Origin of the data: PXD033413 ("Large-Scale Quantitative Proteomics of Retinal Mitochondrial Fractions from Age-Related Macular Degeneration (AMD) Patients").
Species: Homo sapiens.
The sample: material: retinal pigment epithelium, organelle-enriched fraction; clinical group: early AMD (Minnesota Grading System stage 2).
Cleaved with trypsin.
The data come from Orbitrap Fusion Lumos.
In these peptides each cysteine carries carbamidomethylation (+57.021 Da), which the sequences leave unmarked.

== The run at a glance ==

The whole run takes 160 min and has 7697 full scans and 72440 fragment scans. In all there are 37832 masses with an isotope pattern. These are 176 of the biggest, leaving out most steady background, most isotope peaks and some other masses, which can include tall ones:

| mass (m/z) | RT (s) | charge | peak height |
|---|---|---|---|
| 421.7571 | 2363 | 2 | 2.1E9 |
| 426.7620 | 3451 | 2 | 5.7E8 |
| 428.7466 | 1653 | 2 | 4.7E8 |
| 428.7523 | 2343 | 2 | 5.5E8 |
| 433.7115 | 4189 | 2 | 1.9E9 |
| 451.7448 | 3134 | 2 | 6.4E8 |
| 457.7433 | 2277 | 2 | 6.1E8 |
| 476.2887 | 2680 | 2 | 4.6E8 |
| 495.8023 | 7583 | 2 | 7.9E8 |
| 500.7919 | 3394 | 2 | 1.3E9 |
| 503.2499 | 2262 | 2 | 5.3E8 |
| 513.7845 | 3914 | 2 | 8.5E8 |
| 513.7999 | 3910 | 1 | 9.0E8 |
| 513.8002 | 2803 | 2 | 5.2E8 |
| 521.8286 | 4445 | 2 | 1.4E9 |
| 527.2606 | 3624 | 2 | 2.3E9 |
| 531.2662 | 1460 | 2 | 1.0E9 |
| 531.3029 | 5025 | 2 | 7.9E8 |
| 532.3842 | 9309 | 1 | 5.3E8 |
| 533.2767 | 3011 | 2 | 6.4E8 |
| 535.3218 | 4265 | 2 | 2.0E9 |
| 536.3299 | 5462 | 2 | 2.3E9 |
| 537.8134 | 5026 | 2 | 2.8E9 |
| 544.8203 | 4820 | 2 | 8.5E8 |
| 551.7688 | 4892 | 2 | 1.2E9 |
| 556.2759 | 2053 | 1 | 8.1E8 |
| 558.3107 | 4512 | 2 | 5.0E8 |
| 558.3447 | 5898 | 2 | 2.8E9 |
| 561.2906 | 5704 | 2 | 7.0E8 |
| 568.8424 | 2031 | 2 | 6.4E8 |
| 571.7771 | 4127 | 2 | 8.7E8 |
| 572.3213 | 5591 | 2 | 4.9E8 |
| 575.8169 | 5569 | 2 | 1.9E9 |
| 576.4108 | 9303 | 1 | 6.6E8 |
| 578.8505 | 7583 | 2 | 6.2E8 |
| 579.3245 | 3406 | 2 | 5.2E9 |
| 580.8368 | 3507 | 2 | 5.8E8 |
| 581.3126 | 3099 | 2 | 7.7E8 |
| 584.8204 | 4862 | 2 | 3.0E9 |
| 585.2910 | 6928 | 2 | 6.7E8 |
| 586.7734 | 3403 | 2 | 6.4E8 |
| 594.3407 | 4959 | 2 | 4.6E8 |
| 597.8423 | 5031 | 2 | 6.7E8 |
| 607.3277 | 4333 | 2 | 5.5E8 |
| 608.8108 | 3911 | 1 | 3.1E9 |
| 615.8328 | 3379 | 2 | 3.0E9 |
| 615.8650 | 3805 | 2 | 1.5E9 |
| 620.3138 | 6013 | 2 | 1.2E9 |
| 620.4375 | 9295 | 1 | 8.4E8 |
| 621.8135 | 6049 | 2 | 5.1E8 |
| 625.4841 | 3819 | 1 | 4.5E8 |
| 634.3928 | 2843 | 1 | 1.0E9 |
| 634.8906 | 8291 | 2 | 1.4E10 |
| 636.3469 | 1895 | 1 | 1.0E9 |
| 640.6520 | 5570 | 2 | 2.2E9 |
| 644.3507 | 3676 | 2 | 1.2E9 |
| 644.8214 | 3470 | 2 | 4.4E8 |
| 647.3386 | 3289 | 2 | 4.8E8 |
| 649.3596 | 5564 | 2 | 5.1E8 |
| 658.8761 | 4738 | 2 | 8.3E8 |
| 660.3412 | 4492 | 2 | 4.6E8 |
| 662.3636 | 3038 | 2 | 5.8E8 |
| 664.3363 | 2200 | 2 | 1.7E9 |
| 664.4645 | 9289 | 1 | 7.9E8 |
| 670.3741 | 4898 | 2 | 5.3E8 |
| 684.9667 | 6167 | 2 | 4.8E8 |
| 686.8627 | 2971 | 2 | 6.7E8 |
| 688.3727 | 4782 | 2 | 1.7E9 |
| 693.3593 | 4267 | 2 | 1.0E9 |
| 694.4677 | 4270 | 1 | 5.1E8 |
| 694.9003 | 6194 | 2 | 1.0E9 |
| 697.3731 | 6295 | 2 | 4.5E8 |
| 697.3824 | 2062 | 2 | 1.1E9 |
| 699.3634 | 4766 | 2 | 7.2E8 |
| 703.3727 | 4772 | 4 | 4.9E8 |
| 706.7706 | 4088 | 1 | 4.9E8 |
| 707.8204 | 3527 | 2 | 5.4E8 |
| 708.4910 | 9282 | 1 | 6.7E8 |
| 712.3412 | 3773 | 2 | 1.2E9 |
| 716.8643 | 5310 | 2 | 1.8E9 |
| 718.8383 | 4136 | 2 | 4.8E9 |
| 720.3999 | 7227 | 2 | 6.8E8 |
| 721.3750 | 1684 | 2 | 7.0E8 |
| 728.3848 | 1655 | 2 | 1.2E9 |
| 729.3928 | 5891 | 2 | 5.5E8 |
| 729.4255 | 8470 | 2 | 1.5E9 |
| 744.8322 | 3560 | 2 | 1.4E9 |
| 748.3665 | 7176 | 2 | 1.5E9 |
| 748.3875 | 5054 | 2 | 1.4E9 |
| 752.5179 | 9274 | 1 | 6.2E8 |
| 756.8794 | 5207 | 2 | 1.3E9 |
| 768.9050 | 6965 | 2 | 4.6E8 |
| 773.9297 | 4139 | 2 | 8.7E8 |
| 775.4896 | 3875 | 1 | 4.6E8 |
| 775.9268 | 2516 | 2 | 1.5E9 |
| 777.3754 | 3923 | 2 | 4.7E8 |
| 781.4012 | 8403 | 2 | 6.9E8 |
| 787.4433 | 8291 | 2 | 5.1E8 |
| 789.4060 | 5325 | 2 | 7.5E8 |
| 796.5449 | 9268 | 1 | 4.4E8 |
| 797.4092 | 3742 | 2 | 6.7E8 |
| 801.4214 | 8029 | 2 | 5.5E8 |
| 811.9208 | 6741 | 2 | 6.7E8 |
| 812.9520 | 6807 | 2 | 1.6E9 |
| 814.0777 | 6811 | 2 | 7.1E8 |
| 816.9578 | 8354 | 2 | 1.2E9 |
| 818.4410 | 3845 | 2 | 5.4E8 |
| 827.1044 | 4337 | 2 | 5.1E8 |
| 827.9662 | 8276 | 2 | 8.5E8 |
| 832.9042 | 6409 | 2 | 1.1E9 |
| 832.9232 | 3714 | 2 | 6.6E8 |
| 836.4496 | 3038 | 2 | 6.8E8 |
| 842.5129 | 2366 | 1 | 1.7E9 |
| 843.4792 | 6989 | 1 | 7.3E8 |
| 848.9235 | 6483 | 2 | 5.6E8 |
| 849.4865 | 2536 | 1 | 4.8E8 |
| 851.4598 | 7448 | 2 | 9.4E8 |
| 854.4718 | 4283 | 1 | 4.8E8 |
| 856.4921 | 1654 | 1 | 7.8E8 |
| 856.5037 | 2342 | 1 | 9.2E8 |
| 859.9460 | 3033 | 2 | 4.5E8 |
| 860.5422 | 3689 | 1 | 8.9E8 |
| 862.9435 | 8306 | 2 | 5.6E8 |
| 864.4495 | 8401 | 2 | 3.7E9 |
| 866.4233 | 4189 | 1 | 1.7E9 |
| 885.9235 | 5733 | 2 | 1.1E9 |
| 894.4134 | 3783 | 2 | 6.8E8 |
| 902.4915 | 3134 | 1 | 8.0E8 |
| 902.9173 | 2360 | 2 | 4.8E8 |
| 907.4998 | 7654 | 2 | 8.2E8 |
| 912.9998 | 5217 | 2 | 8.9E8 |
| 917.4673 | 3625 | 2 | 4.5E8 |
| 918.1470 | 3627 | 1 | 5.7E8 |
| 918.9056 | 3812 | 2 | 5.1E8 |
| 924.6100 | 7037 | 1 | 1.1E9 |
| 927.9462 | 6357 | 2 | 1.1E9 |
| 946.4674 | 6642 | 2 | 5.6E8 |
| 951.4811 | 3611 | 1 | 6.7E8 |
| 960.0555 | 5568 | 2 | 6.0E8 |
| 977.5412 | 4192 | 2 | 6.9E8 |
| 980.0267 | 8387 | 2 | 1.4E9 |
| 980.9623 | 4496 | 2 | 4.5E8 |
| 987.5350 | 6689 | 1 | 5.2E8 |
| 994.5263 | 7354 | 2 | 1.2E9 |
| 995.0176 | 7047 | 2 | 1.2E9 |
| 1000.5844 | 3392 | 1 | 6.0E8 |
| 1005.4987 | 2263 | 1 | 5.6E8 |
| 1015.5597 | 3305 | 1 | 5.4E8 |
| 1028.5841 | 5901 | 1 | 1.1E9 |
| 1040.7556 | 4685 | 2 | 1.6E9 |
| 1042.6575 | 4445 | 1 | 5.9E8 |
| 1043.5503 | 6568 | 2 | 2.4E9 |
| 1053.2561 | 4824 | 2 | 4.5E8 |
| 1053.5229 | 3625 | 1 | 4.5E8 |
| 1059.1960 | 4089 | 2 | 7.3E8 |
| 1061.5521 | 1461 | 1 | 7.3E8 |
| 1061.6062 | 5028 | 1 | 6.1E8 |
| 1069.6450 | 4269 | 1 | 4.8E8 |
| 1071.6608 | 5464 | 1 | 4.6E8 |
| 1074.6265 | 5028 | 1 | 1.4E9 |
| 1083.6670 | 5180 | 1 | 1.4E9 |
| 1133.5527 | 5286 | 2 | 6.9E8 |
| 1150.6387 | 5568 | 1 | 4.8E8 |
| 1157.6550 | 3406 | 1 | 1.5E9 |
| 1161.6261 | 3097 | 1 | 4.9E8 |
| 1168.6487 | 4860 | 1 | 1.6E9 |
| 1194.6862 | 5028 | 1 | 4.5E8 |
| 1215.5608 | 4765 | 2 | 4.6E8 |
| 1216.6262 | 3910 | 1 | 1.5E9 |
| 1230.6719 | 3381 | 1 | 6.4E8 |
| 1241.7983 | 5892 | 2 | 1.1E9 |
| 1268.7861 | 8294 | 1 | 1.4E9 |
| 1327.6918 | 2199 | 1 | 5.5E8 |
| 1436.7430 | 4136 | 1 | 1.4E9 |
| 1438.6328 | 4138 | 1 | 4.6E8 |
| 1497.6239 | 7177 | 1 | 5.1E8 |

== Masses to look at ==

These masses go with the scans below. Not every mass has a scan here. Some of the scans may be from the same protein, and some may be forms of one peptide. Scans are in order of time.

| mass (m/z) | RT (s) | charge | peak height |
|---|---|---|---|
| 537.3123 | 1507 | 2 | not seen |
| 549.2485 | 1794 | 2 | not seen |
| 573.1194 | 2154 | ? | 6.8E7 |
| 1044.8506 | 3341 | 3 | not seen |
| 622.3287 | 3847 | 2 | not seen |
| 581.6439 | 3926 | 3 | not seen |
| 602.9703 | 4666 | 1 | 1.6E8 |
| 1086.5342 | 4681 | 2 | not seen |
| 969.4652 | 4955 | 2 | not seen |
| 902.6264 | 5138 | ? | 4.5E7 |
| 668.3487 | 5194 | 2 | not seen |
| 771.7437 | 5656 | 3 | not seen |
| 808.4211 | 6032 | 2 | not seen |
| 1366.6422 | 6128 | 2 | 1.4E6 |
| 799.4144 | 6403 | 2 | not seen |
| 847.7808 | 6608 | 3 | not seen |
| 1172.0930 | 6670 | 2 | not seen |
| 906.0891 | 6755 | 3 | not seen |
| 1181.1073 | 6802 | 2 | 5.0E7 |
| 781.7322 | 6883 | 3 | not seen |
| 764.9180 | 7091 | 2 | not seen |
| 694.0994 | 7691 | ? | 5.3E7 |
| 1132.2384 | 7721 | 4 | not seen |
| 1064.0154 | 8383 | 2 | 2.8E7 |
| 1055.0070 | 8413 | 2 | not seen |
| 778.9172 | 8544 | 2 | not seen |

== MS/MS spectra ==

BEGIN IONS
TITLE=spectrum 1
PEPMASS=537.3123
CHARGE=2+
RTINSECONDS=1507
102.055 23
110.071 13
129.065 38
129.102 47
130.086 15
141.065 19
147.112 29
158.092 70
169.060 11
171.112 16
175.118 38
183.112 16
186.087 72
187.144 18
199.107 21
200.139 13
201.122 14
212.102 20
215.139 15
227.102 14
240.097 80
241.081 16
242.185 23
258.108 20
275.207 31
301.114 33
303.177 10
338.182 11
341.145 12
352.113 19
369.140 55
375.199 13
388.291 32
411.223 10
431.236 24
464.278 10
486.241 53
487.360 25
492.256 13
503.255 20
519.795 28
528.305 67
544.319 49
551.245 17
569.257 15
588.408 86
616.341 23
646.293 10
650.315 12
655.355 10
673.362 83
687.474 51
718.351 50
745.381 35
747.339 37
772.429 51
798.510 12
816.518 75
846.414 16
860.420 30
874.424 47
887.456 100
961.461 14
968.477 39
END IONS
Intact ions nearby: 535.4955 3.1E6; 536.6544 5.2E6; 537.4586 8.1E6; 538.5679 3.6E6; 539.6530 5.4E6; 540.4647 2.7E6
Likeliest peptide: EQEVTVLKK (confidence 99%)
Protein: Myosin-11 (MYH11, P35749)
Annotation: a1+ at 102.055; y1-H2O+ at 129.102; y1-NH3+ at 130.086; y1+ at 147.112; b2-H2O+ at 240.097; b2-NH3+ at 241.081; b2+ at 258.108; y2+ at 275.207; b3-H2O+ at 369.140; y3+ at 388.291; y8-NH3++ at 464.278; y4+ at 487.360; parent-H2O++ at 528.305; b5-H2O+ at 569.257; y5+ at 588.408; y6+ at 687.474; y7-H2O+ at 798.510; y7+ at 816.518
Likely co-fragmented peptide: TPEELQAER/2 at m/z 536.77, with y1+ at 175.118; b2+ at 199.107; y3+ at 375.199; y4+ at 503.255; y5+ at 616.341; y6+ at 745.381; y7+ at 874.424

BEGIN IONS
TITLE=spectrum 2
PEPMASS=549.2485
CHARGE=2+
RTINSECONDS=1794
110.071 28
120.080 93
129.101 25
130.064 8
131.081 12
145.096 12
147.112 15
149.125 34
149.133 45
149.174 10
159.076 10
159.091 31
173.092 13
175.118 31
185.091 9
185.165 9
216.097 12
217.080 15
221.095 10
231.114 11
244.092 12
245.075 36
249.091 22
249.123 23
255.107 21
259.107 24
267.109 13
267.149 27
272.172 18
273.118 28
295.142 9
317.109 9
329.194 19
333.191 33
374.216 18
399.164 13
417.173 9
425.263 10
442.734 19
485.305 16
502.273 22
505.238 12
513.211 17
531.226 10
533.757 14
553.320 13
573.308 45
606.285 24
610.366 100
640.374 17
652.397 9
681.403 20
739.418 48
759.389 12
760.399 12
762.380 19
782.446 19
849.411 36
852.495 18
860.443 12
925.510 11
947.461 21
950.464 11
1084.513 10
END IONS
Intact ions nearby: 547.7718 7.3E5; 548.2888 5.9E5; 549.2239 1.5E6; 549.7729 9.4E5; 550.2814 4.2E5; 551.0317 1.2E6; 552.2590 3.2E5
Likeliest peptide: M[+15.9949]TSGVTGDWK (confidence 99%)
Protein: NADH-ubiquinone oxidoreductase 75 kDa subunit, mitochondrial (NDUFS1, P28331)
Annotation: y1-H2O+ at 129.101; y1+ at 147.112; immonium W at 159.091; b2-CH4SO+ at 185.091; a2+ at 221.095; b2+ at 249.091; y2+ at 333.191; y4+ at 505.238; y5+ at 606.285; y7+ at 762.380; y8+ at 849.411; y9+ at 950.464

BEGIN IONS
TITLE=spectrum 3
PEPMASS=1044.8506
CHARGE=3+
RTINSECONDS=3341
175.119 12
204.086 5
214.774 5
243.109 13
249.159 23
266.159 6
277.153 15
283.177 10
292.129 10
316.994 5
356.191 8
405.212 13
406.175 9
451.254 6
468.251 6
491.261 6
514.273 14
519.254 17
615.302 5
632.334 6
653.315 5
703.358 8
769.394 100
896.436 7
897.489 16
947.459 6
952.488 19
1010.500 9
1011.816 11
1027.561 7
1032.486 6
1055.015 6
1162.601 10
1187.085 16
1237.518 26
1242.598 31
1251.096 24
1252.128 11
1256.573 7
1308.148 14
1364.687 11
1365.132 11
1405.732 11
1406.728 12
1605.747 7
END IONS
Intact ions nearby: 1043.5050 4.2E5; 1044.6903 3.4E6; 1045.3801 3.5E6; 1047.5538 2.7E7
Likeliest peptide: IYQNIQD[-18.0106]GSLDLNAAESGVQHKPSAPQGGR (confidence 20%); else IYQNIQDGSLD[-18.0106]LNAAESGVQHKPSAPQGGR (confidence 15%)
Localization is not certain.
Protein: Ras-related protein Rab-14 (RAB14, P61106), if the peptide is right
Annotation (best match): y1+ at 175.119; int QN at 243.109; a2+ at 249.159; int HK at 266.159; b2+ at 277.153; int YQ at 292.129; int QNI at 356.191; b3+ at 405.212; a4+ at 491.261; y5+ at 514.273; b4+ at 519.254; b5-NH3+ at 615.302; b5+ at 632.334; y14++ at 703.358; y8+ at 769.394; b8-H2O+ at 896.436; y9+ at 897.489; y19++ at 952.488; y11+ at 1162.601; y24++ at 1187.085; y25-NH3++ at 1242.598; y25++ at 1251.096; y27++ at 1364.687; y14+ at 1405.732; y14+ M+1 at 1406.728

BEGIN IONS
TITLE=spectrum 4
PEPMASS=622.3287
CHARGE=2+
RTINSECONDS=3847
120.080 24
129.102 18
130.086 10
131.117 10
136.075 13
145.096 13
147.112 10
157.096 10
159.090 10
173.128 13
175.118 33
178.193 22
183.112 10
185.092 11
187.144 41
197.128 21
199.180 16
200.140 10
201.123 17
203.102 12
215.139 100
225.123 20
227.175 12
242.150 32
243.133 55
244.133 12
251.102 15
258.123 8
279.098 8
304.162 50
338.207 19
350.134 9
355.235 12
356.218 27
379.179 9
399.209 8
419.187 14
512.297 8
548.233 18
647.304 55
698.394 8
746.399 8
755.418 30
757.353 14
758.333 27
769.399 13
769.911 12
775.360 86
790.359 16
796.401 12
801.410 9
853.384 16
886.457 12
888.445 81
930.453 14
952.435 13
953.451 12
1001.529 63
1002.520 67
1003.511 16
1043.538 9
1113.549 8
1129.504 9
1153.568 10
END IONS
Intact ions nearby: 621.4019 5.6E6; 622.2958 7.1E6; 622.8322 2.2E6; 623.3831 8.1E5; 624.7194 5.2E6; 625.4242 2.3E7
Likeliest peptide: EILLQVEDER (confidence 99%)
Protein: Myosin-11 (MYH11, P35749)
Annotation: y1+ at 175.118; int IL-CO at 199.180; a2+ at 215.139; b2-H2O+ at 225.123; int IL at 227.175; int LQ at 242.150; b2+ at 243.133; y2+ at 304.162; b3-H2O+ at 338.207; int LLQ at 355.235; b3+ at 356.218; y6-H2O++ at 379.179; y3+ at 419.187; y4+ at 548.233; y5+ at 647.304; y6-H2O+ at 757.353; y6-NH3+ at 758.333; y6+ at 775.360; y7+ at 888.445; y8+ at 1001.529

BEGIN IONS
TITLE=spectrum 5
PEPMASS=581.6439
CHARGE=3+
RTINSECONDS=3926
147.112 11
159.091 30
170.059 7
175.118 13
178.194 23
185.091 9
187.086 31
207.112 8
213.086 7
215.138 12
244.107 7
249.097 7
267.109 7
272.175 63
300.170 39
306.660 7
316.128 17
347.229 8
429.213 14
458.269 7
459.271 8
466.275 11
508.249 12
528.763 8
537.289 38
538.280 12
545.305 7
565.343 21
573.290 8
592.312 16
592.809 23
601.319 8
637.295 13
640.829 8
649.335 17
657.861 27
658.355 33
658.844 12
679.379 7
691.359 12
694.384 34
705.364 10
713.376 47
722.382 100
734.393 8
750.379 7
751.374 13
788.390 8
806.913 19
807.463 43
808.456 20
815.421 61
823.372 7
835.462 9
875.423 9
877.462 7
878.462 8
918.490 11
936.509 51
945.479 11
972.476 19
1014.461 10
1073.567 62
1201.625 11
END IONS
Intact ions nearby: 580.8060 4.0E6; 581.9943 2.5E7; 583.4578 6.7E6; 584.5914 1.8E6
Likeliest peptide: LWELQHEIEVYRK (confidence 99%)
Protein: Fatty-acid amide hydrolase 1 (FAAH, O00519)
Annotation: y1+ at 147.112; immonium W at 159.091; int HE-H2O at 249.097; int HE at 267.109; a2+ at 272.175; b2+ at 300.170; int WE at 316.128; b3+ at 429.213; y3+ at 466.275; int ELQH at 508.249; y8++ at 537.289; y4+ at 565.343; y9-H2O++ at 592.312; y9-NH3++ at 592.809; y9++ at 601.319; y10++ at 657.861; y5+ at 694.384; y11-H2O++ at 713.376; y11++ at 722.382; y12-NH3++ at 806.913; y6+ at 807.463; y12++ at 815.421; y7-H2O+ at 918.490; y7+ at 936.509; y8+ at 1073.567; y9+ at 1201.625

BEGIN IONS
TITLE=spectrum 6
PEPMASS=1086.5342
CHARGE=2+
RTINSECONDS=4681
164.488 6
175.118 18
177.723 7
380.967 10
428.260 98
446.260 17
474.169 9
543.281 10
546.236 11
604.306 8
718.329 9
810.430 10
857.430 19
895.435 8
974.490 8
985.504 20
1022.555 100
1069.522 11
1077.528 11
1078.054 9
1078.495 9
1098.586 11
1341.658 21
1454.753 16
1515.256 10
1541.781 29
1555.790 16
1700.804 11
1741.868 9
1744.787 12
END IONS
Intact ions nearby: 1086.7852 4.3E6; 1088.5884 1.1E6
Likeliest peptide: KACADATLS[+27.9949]QITNNIDPVGR (confidence 85%)
Protein: Guanine nucleotide-binding protein G(I)/G(S)/G(T) subunit beta-1 (GNB1, P62873)
Annotation: y1+ at 175.118; y4+ at 428.260; y5+ at 543.281; b5+ at 546.236; b7+ at 718.329; y9+ at 985.504; parent-H2O++ at 1077.528; y10+ at 1098.586; y12+ at 1341.658; y13+ at 1454.753; y14+ at 1555.790; y16+ at 1741.868; b16+ at 1744.787

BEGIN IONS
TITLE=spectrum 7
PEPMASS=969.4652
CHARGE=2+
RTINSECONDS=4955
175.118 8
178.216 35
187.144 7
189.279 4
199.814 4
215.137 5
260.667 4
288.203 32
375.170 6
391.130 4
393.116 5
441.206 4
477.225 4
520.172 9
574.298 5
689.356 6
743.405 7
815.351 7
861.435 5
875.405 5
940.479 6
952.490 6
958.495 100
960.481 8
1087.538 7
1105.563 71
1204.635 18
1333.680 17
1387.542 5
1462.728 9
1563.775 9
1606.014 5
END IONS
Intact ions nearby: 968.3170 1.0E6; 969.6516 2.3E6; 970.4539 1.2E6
Likeliest peptide: TLCTEEVFPTAGAGTDLR (confidence 99%)
Protein: NADH-ubiquinone oxidoreductase 75 kDa subunit, mitochondrial (NDUFS1, P28331)
Annotation: y1+ at 175.118; a2+ at 187.144; b2+ at 215.137; y2+ at 288.203; b3+ at 375.170; int CTE at 391.130; int CTEE at 520.172; y7+ at 689.356; b7-H2O+ at 815.351; y9+ at 861.435; y10-H2O+ at 940.479; y10+ at 958.495; parent-H2O++ at 960.481; y11-H2O+ at 1087.538; y11+ at 1105.563; y12+ at 1204.635; y13+ at 1333.680; y14+ at 1462.728; y15+ at 1563.775

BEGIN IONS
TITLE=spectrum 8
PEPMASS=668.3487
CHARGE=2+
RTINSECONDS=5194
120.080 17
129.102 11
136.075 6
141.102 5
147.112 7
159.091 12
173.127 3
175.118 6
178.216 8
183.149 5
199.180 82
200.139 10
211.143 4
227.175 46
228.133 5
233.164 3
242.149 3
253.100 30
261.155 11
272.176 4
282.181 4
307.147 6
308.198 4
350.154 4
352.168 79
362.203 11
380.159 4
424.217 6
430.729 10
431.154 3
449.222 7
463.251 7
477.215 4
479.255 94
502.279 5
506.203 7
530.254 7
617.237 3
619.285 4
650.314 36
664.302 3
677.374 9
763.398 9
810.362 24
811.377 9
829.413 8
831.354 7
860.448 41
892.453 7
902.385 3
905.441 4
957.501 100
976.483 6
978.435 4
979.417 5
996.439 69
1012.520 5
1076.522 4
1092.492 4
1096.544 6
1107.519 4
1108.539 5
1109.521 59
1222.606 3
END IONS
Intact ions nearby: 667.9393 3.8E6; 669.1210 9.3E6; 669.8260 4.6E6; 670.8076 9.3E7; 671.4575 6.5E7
Likeliest peptide: LIIWD[-18.0106]SYTTNK (confidence 70%); else LIIWDS[-18.0106]YTTNK (confidence 20%)
Localization is not certain.
Protein: Guanine nucleotide-binding protein G(I)/G(S)/G(T) subunit beta-1 (GNB1, P62873) (or a close relative)
Annotation (best match): y1-H2O+ at 129.102; immonium Y at 136.075; y1+ at 147.112; immonium W at 159.091; a2+ at 199.180; b2+ at 227.175; y2+ at 261.155; y3+ at 362.203; y4+ at 463.251; y7+ at 810.362; y8-H2O+ at 978.435; y8-NH3+ at 979.417; y8+ at 996.439; y9-NH3+ at 1092.492; y9+ at 1109.521; y10+ at 1222.606

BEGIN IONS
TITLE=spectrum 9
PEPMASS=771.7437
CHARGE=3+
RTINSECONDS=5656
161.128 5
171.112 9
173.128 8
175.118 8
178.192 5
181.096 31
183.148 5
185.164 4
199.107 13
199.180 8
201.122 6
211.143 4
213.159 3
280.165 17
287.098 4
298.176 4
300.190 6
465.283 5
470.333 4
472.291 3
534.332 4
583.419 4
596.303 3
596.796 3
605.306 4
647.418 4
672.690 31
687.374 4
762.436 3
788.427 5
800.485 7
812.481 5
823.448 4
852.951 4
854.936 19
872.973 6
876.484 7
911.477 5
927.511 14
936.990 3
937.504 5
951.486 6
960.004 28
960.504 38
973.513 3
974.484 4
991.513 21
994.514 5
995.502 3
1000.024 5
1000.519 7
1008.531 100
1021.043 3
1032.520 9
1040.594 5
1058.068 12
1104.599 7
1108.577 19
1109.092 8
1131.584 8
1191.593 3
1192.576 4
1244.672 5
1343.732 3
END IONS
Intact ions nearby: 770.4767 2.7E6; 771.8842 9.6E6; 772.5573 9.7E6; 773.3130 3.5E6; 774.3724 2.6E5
Likeliest peptide: PTVPPLPFREEVYTSSQPLR (confidence 99%)
Protein: Fatty-acid amide hydrolase 1 (FAAH, O00519)
Annotation: a2+ at 171.112; int TV-CO at 173.128; y1+ at 175.118; b2-H2O+ at 181.096; int PL-CO at 183.148; b2+ at 199.107; int TV at 201.122; int PL at 211.143; b3-H2O+ at 280.165; b3+ at 298.176; y17+++ at 672.690; y6+ at 687.374; y7+ at 788.427; y14++ at 854.936; y15++ at 911.477; y8+ at 951.486; y16++ at 960.004; y16++ M+1 at 960.504; y17-NH3++ at 1000.024; y17-NH3++ M+1 at 1000.519; y17++ at 1008.531; y18++ at 1058.068; y19++ at 1108.577

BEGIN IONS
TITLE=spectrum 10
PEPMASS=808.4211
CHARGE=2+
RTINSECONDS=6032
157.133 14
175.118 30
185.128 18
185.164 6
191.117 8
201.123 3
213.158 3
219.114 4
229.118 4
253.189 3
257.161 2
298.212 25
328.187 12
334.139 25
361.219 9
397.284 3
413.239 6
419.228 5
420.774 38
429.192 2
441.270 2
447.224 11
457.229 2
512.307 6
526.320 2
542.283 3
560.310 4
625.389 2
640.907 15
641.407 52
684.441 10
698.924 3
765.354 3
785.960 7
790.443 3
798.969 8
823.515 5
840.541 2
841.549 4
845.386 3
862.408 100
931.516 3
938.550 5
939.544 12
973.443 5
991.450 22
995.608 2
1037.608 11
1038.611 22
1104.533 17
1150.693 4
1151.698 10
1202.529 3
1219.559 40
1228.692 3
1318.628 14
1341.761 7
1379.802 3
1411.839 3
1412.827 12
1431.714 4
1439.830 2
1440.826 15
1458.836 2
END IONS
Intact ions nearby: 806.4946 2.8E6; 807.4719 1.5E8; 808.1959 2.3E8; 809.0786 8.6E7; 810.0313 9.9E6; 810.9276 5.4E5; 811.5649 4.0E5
Likeliest peptide: AILVDLEPGTMDSVR (confidence 99%)
Protein: Tubulin beta chain (TUBB, P07437) (or a close relative)
Annotation: a2+ at 157.133; y1+ at 175.118; b2+ at 185.128; int LV-CO at 185.164; int DL-CO at 201.123; int LV at 213.158; int DL at 229.118; y2-NH3+ at 257.161; b3+ at 298.212; int LVD at 328.187; y3+ at 361.219; b4+ at 397.284; int ILVD at 441.270; int VDLE at 457.229; b5+ at 512.307; b6+ at 625.389; y7+ at 765.354; y8-NH3+ at 845.386; y8+ at 862.408; y9-H2O+ at 973.443; y9+ at 991.450; y10+ at 1104.533; y11-NH3+ at 1202.529; y11+ at 1219.559; y12+ at 1318.628; y13+ at 1431.714

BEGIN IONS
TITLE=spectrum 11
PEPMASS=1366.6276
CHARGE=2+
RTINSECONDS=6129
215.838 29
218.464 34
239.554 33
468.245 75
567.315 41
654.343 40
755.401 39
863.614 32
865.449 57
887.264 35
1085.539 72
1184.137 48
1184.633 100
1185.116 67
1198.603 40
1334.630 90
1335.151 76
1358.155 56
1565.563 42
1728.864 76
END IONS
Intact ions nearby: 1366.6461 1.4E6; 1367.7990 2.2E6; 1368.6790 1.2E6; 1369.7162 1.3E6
Likeliest peptide: ADQELM[+15.9949]TYSHDNIICGITSVSFSK (confidence 90%)
Protein: Guanine nucleotide-binding protein G(I)/G(S)/G(T) subunit beta-1 (GNB1, P62873)
Annotation: y4+ at 468.245; y5+ at 567.315; y6+ at 654.343; y7+ at 755.401; y10+ at 1085.539; y11+ at 1198.603; parent-CH4SO++ at 1334.630

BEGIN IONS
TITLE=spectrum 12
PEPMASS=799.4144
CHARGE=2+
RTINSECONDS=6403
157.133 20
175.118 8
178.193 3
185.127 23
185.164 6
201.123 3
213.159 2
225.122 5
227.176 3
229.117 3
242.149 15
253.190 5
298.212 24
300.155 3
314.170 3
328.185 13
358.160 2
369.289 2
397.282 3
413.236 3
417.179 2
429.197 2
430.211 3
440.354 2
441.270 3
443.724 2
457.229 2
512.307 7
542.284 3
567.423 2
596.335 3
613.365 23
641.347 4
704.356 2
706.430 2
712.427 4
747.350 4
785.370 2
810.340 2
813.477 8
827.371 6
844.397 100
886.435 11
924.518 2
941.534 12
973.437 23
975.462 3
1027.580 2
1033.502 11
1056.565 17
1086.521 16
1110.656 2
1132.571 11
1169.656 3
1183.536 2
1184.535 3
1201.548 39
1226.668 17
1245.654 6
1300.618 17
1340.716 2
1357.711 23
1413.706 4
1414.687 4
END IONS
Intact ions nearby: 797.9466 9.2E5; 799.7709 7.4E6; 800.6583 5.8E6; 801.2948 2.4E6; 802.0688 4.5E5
Compared with scan 10, this peptide measures about 18.01 Da lighter. Shared peaks include scan 10's b2+, b3+, b4+, b5+ and y1+. Shifted by that mass: that scan's y7+ to 747.350, y8+ to 844.397, y9+ to 973.437, y10+ to 1086.521, y11+ to 1201.548.
Likeliest peptide: AILVDLEPGTMD[-18.0106]SVR (confidence 50%); else AILVDLEPGT[-18.0106]MDSVR (confidence 20%); else AILVDLEPGTMDS[-18.0106]VR (confidence 15%)
Localization is not certain.
Protein: Tubulin beta chain (TUBB, P07437) (or a close relative)
Annotation (best match): a2+ at 157.133; y1+ at 175.118; b2+ at 185.127; int LV-CO at 185.164; int DL-CO at 201.123; int LV at 213.159; int IL at 227.176; int DL at 229.117; b3+ at 298.212; int LVD at 328.185; int DLE at 358.160; b4+ at 397.282; int ILVD at 441.270; int VDLE at 457.229; b5+ at 512.307; y7+ at 747.350; y8-NH3+ at 827.371; y8+ at 844.397; y9+ at 973.437; y10+ at 1086.521; y11-H2O+ at 1183.536; y11-H2O+ M+1 at 1184.535; y11+ at 1201.548; y12+ at 1300.618; y13+ at 1413.706

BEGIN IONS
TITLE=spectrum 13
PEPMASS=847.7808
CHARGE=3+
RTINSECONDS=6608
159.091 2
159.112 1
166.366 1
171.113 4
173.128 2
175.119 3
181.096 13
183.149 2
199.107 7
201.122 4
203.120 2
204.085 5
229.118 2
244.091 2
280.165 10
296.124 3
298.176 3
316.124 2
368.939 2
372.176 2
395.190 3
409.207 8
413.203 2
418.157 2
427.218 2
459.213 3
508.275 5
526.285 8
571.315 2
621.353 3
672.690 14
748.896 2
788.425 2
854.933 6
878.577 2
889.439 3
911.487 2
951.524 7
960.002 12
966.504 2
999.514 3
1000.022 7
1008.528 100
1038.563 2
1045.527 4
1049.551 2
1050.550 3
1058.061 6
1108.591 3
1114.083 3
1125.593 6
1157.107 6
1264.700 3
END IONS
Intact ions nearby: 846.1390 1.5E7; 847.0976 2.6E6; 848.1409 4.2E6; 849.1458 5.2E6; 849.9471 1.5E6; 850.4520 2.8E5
Compared with scan 9, this peptide measures about 228.11 Da heavier. Recurring here: scan 9's y1+, y7+, y14++, y16++, y17++, y18++ and y19++. Moved by the same mass: that scan's b2+ to 427.218 (b4+ here), b3+ to 526.285 (b5+ here).
Likeliest peptide: LDPTVPPLPFREEVYTSSQPLR (confidence 90%)
Protein: Fatty-acid amide hydrolase 1 (FAAH, O00519)
Annotation: int PT-CO at 171.113; y1+ at 175.119; int PT-H2O at 181.096; int PT at 199.107; a2+ at 201.122; b2+ at 229.118; a3+ at 298.176; b4-H2O+ at 409.207; int DPTV at 413.203; b4+ at 427.218; b5-H2O+ at 508.275; b5+ at 526.285; y7+ at 788.425; y14++ at 854.933; y16++ at 960.002; y17-H2O++ at 999.514; y17-NH3++ at 1000.022; y17++ at 1008.528; y18-NH3++ at 1049.551; y9+ at 1050.550; y18++ at 1058.061; y19++ at 1108.591; y20++ at 1157.107

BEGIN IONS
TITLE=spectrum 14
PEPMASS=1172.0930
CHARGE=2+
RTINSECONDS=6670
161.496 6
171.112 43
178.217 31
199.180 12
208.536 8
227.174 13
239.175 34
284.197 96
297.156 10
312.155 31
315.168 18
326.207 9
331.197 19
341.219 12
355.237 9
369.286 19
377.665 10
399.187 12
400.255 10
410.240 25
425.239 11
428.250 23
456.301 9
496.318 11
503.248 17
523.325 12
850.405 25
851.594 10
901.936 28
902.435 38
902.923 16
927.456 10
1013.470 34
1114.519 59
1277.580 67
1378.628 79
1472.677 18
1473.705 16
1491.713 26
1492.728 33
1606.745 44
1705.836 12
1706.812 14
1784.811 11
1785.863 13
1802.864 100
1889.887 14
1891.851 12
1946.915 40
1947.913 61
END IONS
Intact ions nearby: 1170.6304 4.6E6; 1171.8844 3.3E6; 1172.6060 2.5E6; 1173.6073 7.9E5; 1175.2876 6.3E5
Likeliest peptide: VALIGSPVDLTYTYD[-18.0106]HLGDSPK (confidence 85%)
Protein: NADH-ubiquinone oxidoreductase 75 kDa subunit, mitochondrial (NDUFS1, P28331)
Annotation: b2+ at 171.112; int LI-CO at 199.180; int LI at 227.174; b3+ at 284.197; int PVD at 312.155; y3+ at 331.197; int ALIG at 355.237; int SPVD at 399.187; int PVDL at 425.239; y5+ at 503.248; b6-H2O+ at 523.325; y8+ at 850.405; y16++ at 901.936; y16++ M+1 at 902.435; y9+ at 1013.470; y10+ at 1114.519; y11+ at 1277.580; y12+ at 1378.628; y13-H2O+ at 1473.705; y13+ at 1491.713; y13+ M+1 at 1492.728; y14+ at 1606.745; y16+ at 1802.864; y17+ at 1889.887; y18+ at 1946.915; y18+ M+1 at 1947.913

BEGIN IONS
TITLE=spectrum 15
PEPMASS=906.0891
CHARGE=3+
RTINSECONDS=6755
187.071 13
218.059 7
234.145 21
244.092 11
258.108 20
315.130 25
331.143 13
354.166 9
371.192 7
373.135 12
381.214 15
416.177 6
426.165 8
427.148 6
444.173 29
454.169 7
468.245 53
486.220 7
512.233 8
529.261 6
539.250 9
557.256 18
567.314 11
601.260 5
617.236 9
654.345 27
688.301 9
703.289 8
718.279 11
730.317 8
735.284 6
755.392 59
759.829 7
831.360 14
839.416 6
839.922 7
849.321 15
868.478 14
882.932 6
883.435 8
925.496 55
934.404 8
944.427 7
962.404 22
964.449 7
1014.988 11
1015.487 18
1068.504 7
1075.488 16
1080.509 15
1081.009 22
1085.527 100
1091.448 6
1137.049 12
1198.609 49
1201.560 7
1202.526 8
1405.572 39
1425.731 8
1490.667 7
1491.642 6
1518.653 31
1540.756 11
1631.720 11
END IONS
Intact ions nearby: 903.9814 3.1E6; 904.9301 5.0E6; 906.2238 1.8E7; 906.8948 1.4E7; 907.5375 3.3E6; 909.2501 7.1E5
Relative to scan 11, the neutral mass is about 16.00 Da lighter. The peaks in common include scan 11's y4+, y5+, y6+, y7+, y10+ and y11+.
Likeliest peptide: ADQELMTYSHDNIICGITSVSFSK (confidence 99%)
Protein: Guanine nucleotide-binding protein G(I)/G(S)/G(T) subunit beta-1 (GNB1, P62873)
Annotation: b2+ at 187.071; int CG at 218.059; y2+ at 234.145; int DQ at 244.092; int QE at 258.108; b3+ at 315.130; int ICG at 331.143; int QEL at 371.192; int DQE at 373.135; y3+ at 381.214; a4+ at 416.177; b4-H2O+ at 426.165; b4-NH3+ at 427.148; b4+ at 444.173; int SHDN at 454.169; y4+ at 468.245; int DQEL at 486.220; a5+ at 529.261; b5-H2O+ at 539.250; b5+ at 557.256; y5+ at 567.314; y6+ at 654.345; b6+ at 688.301; b12++ at 703.289; y7+ at 755.392; b13++ at 759.829; y15++ at 839.416; y15++ M+1 at 839.922; y8+ at 868.478; y16++ at 882.932; y16++ M+1 at 883.435; y9+ at 925.496; b8-H2O+ at 934.404; y18++ at 1014.988; y18++ M+1 at 1015.487; y10-NH3+ at 1068.504; b19++ at 1075.488; y19++ at 1080.509; y19++ M+1 at 1081.009; y10+ at 1085.527; y20++ at 1137.049; y11+ at 1198.609; y21++ at 1201.560; b12+ at 1405.572; y13+ at 1425.731; b13+ at 1518.653; y14+ at 1540.756

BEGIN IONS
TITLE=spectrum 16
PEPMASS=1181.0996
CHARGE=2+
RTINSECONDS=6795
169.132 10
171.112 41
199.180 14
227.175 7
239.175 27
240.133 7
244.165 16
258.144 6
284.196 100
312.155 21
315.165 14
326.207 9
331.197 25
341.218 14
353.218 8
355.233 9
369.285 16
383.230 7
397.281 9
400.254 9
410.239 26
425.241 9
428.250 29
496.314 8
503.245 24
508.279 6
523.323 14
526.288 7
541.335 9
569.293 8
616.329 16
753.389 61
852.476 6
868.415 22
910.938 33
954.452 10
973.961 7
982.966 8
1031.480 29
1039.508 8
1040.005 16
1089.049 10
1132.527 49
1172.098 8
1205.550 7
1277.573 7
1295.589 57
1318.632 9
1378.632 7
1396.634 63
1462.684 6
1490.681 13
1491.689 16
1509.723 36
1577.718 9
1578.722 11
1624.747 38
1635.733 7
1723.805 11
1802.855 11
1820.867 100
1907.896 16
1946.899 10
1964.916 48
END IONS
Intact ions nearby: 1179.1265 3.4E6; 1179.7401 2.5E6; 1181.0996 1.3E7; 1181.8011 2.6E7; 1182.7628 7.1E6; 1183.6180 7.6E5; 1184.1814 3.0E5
Compared with scan 14, this peptide measures about 18.01 Da heavier. Shared peaks include that scan's b2+, b3+, y3+ and y5+. Moved by the same mass: that scan's y8+ to 868.415, y9+ to 1031.480, y10+ to 1132.527, y11+ to 1295.589, y12+ to 1396.634.
Likeliest peptide: VALIGSPVDLTYTYDHLGDSPK (confidence 99%)
Protein: NADH-ubiquinone oxidoreductase 75 kDa subunit, mitochondrial (NDUFS1, P28331)
Annotation: b2+ at 171.112; int LI-CO at 199.180; int LI at 227.175; int IGS-H2O at 240.133; y2+ at 244.165; int IGS at 258.144; b3+ at 284.196; int PVD at 312.155; y3+ at 331.197; int ALIG at 355.233; a4+ at 369.285; b4+ at 397.281; int PVDL at 425.241; y5+ at 503.245; b6-H2O+ at 523.323; int PVDLT at 526.288; b6+ at 541.335; y6+ at 616.329; y7+ at 753.389; b9+ at 852.476; y8+ at 868.415; y16++ at 910.938; y17++ at 954.452; y18-H2O++ at 973.961; y18++ at 982.966; y9+ at 1031.480; y19++ at 1039.508; y19++ M+1 at 1040.005; y10+ at 1132.527; parent-H2O++ at 1172.098; y11-H2O+ at 1277.573; y11+ at 1295.589; y12-H2O+ at 1378.632; y12+ at 1396.634; y13+ at 1509.723; y14+ at 1624.747; y15+ at 1723.805; y16-H2O+ at 1802.855; y16+ at 1820.867; y17+ at 1907.896; y18-H2O+ at 1946.899; y18+ at 1964.916

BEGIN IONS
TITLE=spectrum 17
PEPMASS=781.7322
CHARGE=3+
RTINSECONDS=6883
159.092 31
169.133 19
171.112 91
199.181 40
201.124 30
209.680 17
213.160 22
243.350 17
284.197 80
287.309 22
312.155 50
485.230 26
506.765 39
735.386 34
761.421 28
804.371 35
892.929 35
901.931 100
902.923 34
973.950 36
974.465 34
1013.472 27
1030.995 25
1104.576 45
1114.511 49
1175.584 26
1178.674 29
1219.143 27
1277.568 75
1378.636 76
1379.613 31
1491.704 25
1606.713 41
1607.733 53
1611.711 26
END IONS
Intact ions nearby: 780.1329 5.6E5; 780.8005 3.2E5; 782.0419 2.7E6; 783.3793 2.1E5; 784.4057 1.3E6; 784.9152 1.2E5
Same neutral mass as scan 14, in a different charge state, but 4 min later. A modification may sit on another residue here, which would move the fragments between the two sites. Recurring here: that scan's b3+, y9+, y10+, y11+, y12+, y13+, y14+ and y16++.
Likeliest peptide: VALIGSPVDLTYTYDHLGD[-18.0106]SPK (confidence 70%); else VALIGSPVDLTYTYDHLGDS[-18.0106]PK (confidence 15%)
Localization is not certain.
Protein: NADH-ubiquinone oxidoreductase 75 kDa subunit, mitochondrial (NDUFS1, P28331)
Annotation (best match): b2+ at 171.112; b3+ at 284.197; int PVD at 312.155; y5+ at 485.230; y7+ at 735.386; y16-H2O++ at 892.929; y16++ at 901.931; y18++ at 973.950; y9+ at 1013.472; y10+ at 1114.511; y11+ at 1277.568; y12+ at 1378.636; y13+ at 1491.704; y14+ at 1606.713

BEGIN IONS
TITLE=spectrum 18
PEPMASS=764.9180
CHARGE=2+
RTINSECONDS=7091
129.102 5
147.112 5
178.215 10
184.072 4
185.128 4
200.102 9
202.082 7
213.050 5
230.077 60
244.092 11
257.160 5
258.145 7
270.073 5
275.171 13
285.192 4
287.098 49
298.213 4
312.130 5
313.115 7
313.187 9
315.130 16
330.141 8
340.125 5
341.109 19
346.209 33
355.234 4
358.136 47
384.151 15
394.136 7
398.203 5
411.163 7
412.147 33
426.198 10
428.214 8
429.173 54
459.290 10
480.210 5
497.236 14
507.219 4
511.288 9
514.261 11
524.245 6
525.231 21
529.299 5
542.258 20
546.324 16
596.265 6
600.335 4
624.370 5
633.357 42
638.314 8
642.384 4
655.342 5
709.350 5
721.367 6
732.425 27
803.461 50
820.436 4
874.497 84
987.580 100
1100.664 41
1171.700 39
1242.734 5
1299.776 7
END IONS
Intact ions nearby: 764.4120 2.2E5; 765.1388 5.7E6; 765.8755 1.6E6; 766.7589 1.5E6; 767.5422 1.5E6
Likeliest peptide: NDGAAILAAVSSIAQK (confidence 99%)
Protein: NADH-ubiquinone oxidoreductase 75 kDa subunit, mitochondrial (NDUFS1, P28331)
Annotation: y1-H2O+ at 129.102; y1+ at 147.112; int AI at 185.128; int AQ at 200.102; a2+ at 202.082; b2-NH3+ at 213.050; b2+ at 230.077; int DGA at 244.092; y2-H2O+ at 257.160; y2-NH3+ at 258.145; b3-NH3+ at 270.073; y2+ at 275.171; b3+ at 287.098; int AIL at 298.213; int IAQ at 313.187; int DGAA at 315.130; a4+ at 330.141; b4-H2O+ at 340.125; b4-NH3+ at 341.109; y3+ at 346.209; int LAAV at 355.234; b4+ at 358.136; b5-H2O+ at 411.163; b5-NH3+ at 412.147; b5+ at 429.173; y4+ at 459.290; a6+ at 514.261; b6-H2O+ at 524.245; b6-NH3+ at 525.231; y5-NH3+ at 529.299; b6+ at 542.258; y5+ at 546.324; y6+ at 633.357; b7-NH3+ at 638.314; b7+ at 655.342; b8-NH3+ at 709.350; y7+ at 732.425; y8+ at 803.461; y9+ at 874.497; y10+ at 987.580; y11+ at 1100.664; y12+ at 1171.700; y13+ at 1242.734

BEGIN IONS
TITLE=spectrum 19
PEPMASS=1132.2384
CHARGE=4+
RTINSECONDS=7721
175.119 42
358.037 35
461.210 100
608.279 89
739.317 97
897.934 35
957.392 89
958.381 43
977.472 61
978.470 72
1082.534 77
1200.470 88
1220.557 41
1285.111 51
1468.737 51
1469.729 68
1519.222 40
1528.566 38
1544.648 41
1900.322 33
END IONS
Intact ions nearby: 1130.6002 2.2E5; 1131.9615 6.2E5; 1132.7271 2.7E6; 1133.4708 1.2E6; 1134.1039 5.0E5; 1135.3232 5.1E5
Likeliest peptide: AREGVMEFLLANHPLDCPICDQGGECDLQDQSMMFGNDR (confidence 60%)
Protein: NADH-ubiquinone oxidoreductase 75 kDa subunit, mitochondrial (NDUFS1, P28331), if the peptide is right
Annotation: y1+ at 175.119; y4+ at 461.210; y5+ at 608.279; y6+ at 739.317; y8+ at 957.392; b17++ at 977.472; b19++ at 1082.534; y10+ at 1200.470; b13+ at 1468.737; b13+ M+1 at 1469.729

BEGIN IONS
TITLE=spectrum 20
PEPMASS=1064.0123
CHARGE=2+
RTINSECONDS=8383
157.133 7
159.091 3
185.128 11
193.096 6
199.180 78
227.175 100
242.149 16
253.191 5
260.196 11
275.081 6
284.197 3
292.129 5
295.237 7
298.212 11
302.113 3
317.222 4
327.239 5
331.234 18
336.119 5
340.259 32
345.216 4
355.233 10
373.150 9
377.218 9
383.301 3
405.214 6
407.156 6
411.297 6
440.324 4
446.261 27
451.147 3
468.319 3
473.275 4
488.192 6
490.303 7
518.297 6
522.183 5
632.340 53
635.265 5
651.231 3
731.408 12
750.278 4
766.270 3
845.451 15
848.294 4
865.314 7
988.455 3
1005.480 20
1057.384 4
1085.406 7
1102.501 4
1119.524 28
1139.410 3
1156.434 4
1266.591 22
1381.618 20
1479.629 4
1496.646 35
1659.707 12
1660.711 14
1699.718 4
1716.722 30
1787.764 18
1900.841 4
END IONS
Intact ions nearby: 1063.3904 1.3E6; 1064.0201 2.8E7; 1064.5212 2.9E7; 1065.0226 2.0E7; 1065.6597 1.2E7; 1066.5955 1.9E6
Likeliest peptide: LLLAGYDDFNCNVWDALK (confidence 99%)
Protein: Guanine nucleotide-binding protein G(I)/G(S)/G(T) subunit beta-1 (GNB1, P62873)
Annotation: int LA-CO at 157.133; immonium W at 159.091; int LA at 185.128; a2+ at 199.180; b2+ at 227.175; int LAG at 242.149; y2+ at 260.196; int NC at 275.081; int AGY at 292.129; int LLA at 298.212; int WD at 302.113; y3+ at 331.234; int GYD at 336.119; b3+ at 340.259; int LLAG at 355.233; int WDA at 373.150; a4+ at 383.301; int LAGY at 405.214; int AGYD at 407.156; b4+ at 411.297; a5+ at 440.324; y4+ at 446.261; int GYDD at 451.147; b5+ at 468.319; int NCNV at 488.192; y5+ at 632.340; y6+ at 731.408; y7+ at 845.451; y8-NH3+ at 988.455; y8+ at 1005.480; y9-NH3+ at 1102.501; y9+ at 1119.524; y10+ at 1266.591; y11+ at 1381.618; y12-NH3+ at 1479.629; y12+ at 1496.646; y13+ at 1659.707; y13+ M+1 at 1660.711; y14-NH3+ at 1699.718; y14+ at 1716.722; y15+ at 1787.764; y16+ at 1900.841

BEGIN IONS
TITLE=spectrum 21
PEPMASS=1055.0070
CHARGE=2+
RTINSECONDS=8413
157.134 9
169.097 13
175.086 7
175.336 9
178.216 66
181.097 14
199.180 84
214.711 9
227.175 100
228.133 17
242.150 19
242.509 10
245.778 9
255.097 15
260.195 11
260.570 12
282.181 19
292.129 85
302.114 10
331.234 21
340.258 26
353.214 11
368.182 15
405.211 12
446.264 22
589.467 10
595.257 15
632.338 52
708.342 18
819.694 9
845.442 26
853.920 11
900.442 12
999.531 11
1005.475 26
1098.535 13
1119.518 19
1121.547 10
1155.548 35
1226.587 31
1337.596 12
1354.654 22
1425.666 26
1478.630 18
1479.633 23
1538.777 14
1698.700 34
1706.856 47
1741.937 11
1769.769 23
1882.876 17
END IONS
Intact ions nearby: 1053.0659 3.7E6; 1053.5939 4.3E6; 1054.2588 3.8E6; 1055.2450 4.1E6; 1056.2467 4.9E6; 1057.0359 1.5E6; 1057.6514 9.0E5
Likeliest peptide: LLLAGYD[-18.0106]DFNCNVWDALK (confidence 45%); else LLLAGYDD[-18.0106]FNCNVWDALK (confidence 40%)
Localization is not certain.
Protein: Guanine nucleotide-binding protein G(I)/G(S)/G(T) subunit beta-1 (GNB1, P62873)
Annotation (best match): a2+ at 199.180; b2+ at 227.175; int LAG at 242.150; y2+ at 260.195; int AGY at 292.129; int WD at 302.114; y3+ at 331.234; b3+ at 340.258; int LAGY at 405.211; y4+ at 446.264; y5+ at 632.338; y7+ at 845.442; y8+ at 1005.475; y9+ at 1119.518; y12+ at 1478.630; y12+ M+1 at 1479.633; y14+ at 1698.700; y15+ at 1769.769

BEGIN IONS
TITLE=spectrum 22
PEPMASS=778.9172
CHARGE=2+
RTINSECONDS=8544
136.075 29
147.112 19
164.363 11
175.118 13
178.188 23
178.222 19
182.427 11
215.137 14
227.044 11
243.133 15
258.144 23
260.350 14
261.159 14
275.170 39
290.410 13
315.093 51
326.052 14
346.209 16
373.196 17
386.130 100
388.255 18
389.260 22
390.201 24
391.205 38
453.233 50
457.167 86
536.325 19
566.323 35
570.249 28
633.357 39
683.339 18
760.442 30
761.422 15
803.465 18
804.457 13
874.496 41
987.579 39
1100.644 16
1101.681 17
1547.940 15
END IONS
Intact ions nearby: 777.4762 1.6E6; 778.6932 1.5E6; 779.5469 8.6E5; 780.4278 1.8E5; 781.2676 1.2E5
Relative to scan 18, this peptide measures about 28.00 Da heavier. The peaks in common include that scan's y1+, y2+, y3+, y6+, y8+, y9+ and y10+. Moved by the same mass: that scan's b3+ to 315.093, b4+ to 386.130, b5+ to 457.167, b6+ to 570.249, b7+ to 683.339.
Likeliest peptide: [+27.9949]-NDGAAILAAVSSIAQK (confidence 90%)
Protein: NADH-ubiquinone oxidoreductase 75 kDa subunit, mitochondrial (NDUFS1, P28331)
Annotation: y1+ at 147.112; y2-NH3+ at 258.144; y2+ at 275.170; b3+ at 315.093; y3+ at 346.209; b4+ at 386.130; b5+ at 457.167; b6+ at 570.249; y6+ at 633.357; b7+ at 683.339; y8+ at 803.465; y9+ at 874.496; y10+ at 987.579

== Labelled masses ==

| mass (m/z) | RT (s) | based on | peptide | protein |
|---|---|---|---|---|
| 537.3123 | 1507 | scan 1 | EQEVTVLKK | MYH11 |
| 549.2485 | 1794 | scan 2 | M[+15.9949]TSGVTGDWK | NDUFS1 |
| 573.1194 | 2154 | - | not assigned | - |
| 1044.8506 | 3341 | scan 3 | IYQNIQD[-18.0106]GSLDLNAAESGVQHKPSAPQGGR (only a guess) | RAB14, if the peptide is right |
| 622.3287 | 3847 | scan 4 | EILLQVEDER | MYH11 |
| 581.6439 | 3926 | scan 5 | LWELQHEIEVYRK | FAAH |
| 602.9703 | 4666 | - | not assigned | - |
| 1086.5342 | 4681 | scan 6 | KACADATLS[+27.9949]QITNNIDPVGR | GNB1 |
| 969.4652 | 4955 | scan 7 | TLCTEEVFPTAGAGTDLR | NDUFS1 |
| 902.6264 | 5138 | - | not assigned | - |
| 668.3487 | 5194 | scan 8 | LIIWD[-18.0106]SYTTNK (site uncertain) | GNB1 (or a close relative) |
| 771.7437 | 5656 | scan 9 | PTVPPLPFREEVYTSSQPLR | FAAH |
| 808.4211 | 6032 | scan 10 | AILVDLEPGTMDSVR | TUBB (or a close relative) |
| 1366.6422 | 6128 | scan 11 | ADQELM[+15.9949]TYSHDNIICGITSVSFSK | GNB1 |
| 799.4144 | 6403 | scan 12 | AILVDLEPGTMD[-18.0106]SVR (site uncertain) | TUBB (or a close relative) |
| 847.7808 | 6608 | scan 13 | LDPTVPPLPFREEVYTSSQPLR | FAAH |
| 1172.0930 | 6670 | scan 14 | VALIGSPVDLTYTYD[-18.0106]HLGDSPK | NDUFS1 |
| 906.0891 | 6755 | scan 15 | ADQELMTYSHDNIICGITSVSFSK | GNB1 |
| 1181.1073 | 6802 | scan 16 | VALIGSPVDLTYTYDHLGDSPK | NDUFS1 |
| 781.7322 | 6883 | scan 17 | VALIGSPVDLTYTYDHLGD[-18.0106]SPK (site uncertain) | NDUFS1 |
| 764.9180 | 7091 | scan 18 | NDGAAILAAVSSIAQK | NDUFS1 |
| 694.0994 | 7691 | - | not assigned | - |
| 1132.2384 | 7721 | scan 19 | AREGVMEFLLANHPLDCPICDQGGECDLQDQSMMFGNDR (uncertain) | NDUFS1, if the peptide is right |
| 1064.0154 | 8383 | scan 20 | LLLAGYDDFNCNVWDALK | GNB1 |
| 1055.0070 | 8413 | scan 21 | LLLAGYD[-18.0106]DFNCNVWDALK (site uncertain) | GNB1 |
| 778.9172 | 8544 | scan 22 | [+27.9949]-NDGAAILAAVSSIAQK | NDUFS1 |

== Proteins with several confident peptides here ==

- Scans 1 and 4: 2 peptides of Myosin-11 (MYH11, P35749). These scans cover residues 1173-1181 and 1853-1862 of its 1972 residues.
- Scans 2, 7, 14, 16, 17, 18 and 22: 4 peptides of NADH-ubiquinone oxidoreductase 75 kDa subunit, mitochondrial (NDUFS1, P28331). These scans cover residues 365-382, 429-450, 484-499 and 502-511 of its 727 residues. Scan 19 may belong here too.
- Scans 5, 9 and 13: 3 peptides of Fatty-acid amide hydrolase 1 (FAAH, O00519). These scans cover residues 305-326 and 444-456 of its 579 residues.
- Scans 6, 8, 11, 15, 20 and 21: 4 peptides of Guanine nucleotide-binding protein G(I)/G(S)/G(T) subunit beta-1 (GNB1, P62873). These scans cover residues 23-42, 79-89, 257-280 and 284-301 of its 340 residues. 1 of the peptides could also come from a close relative.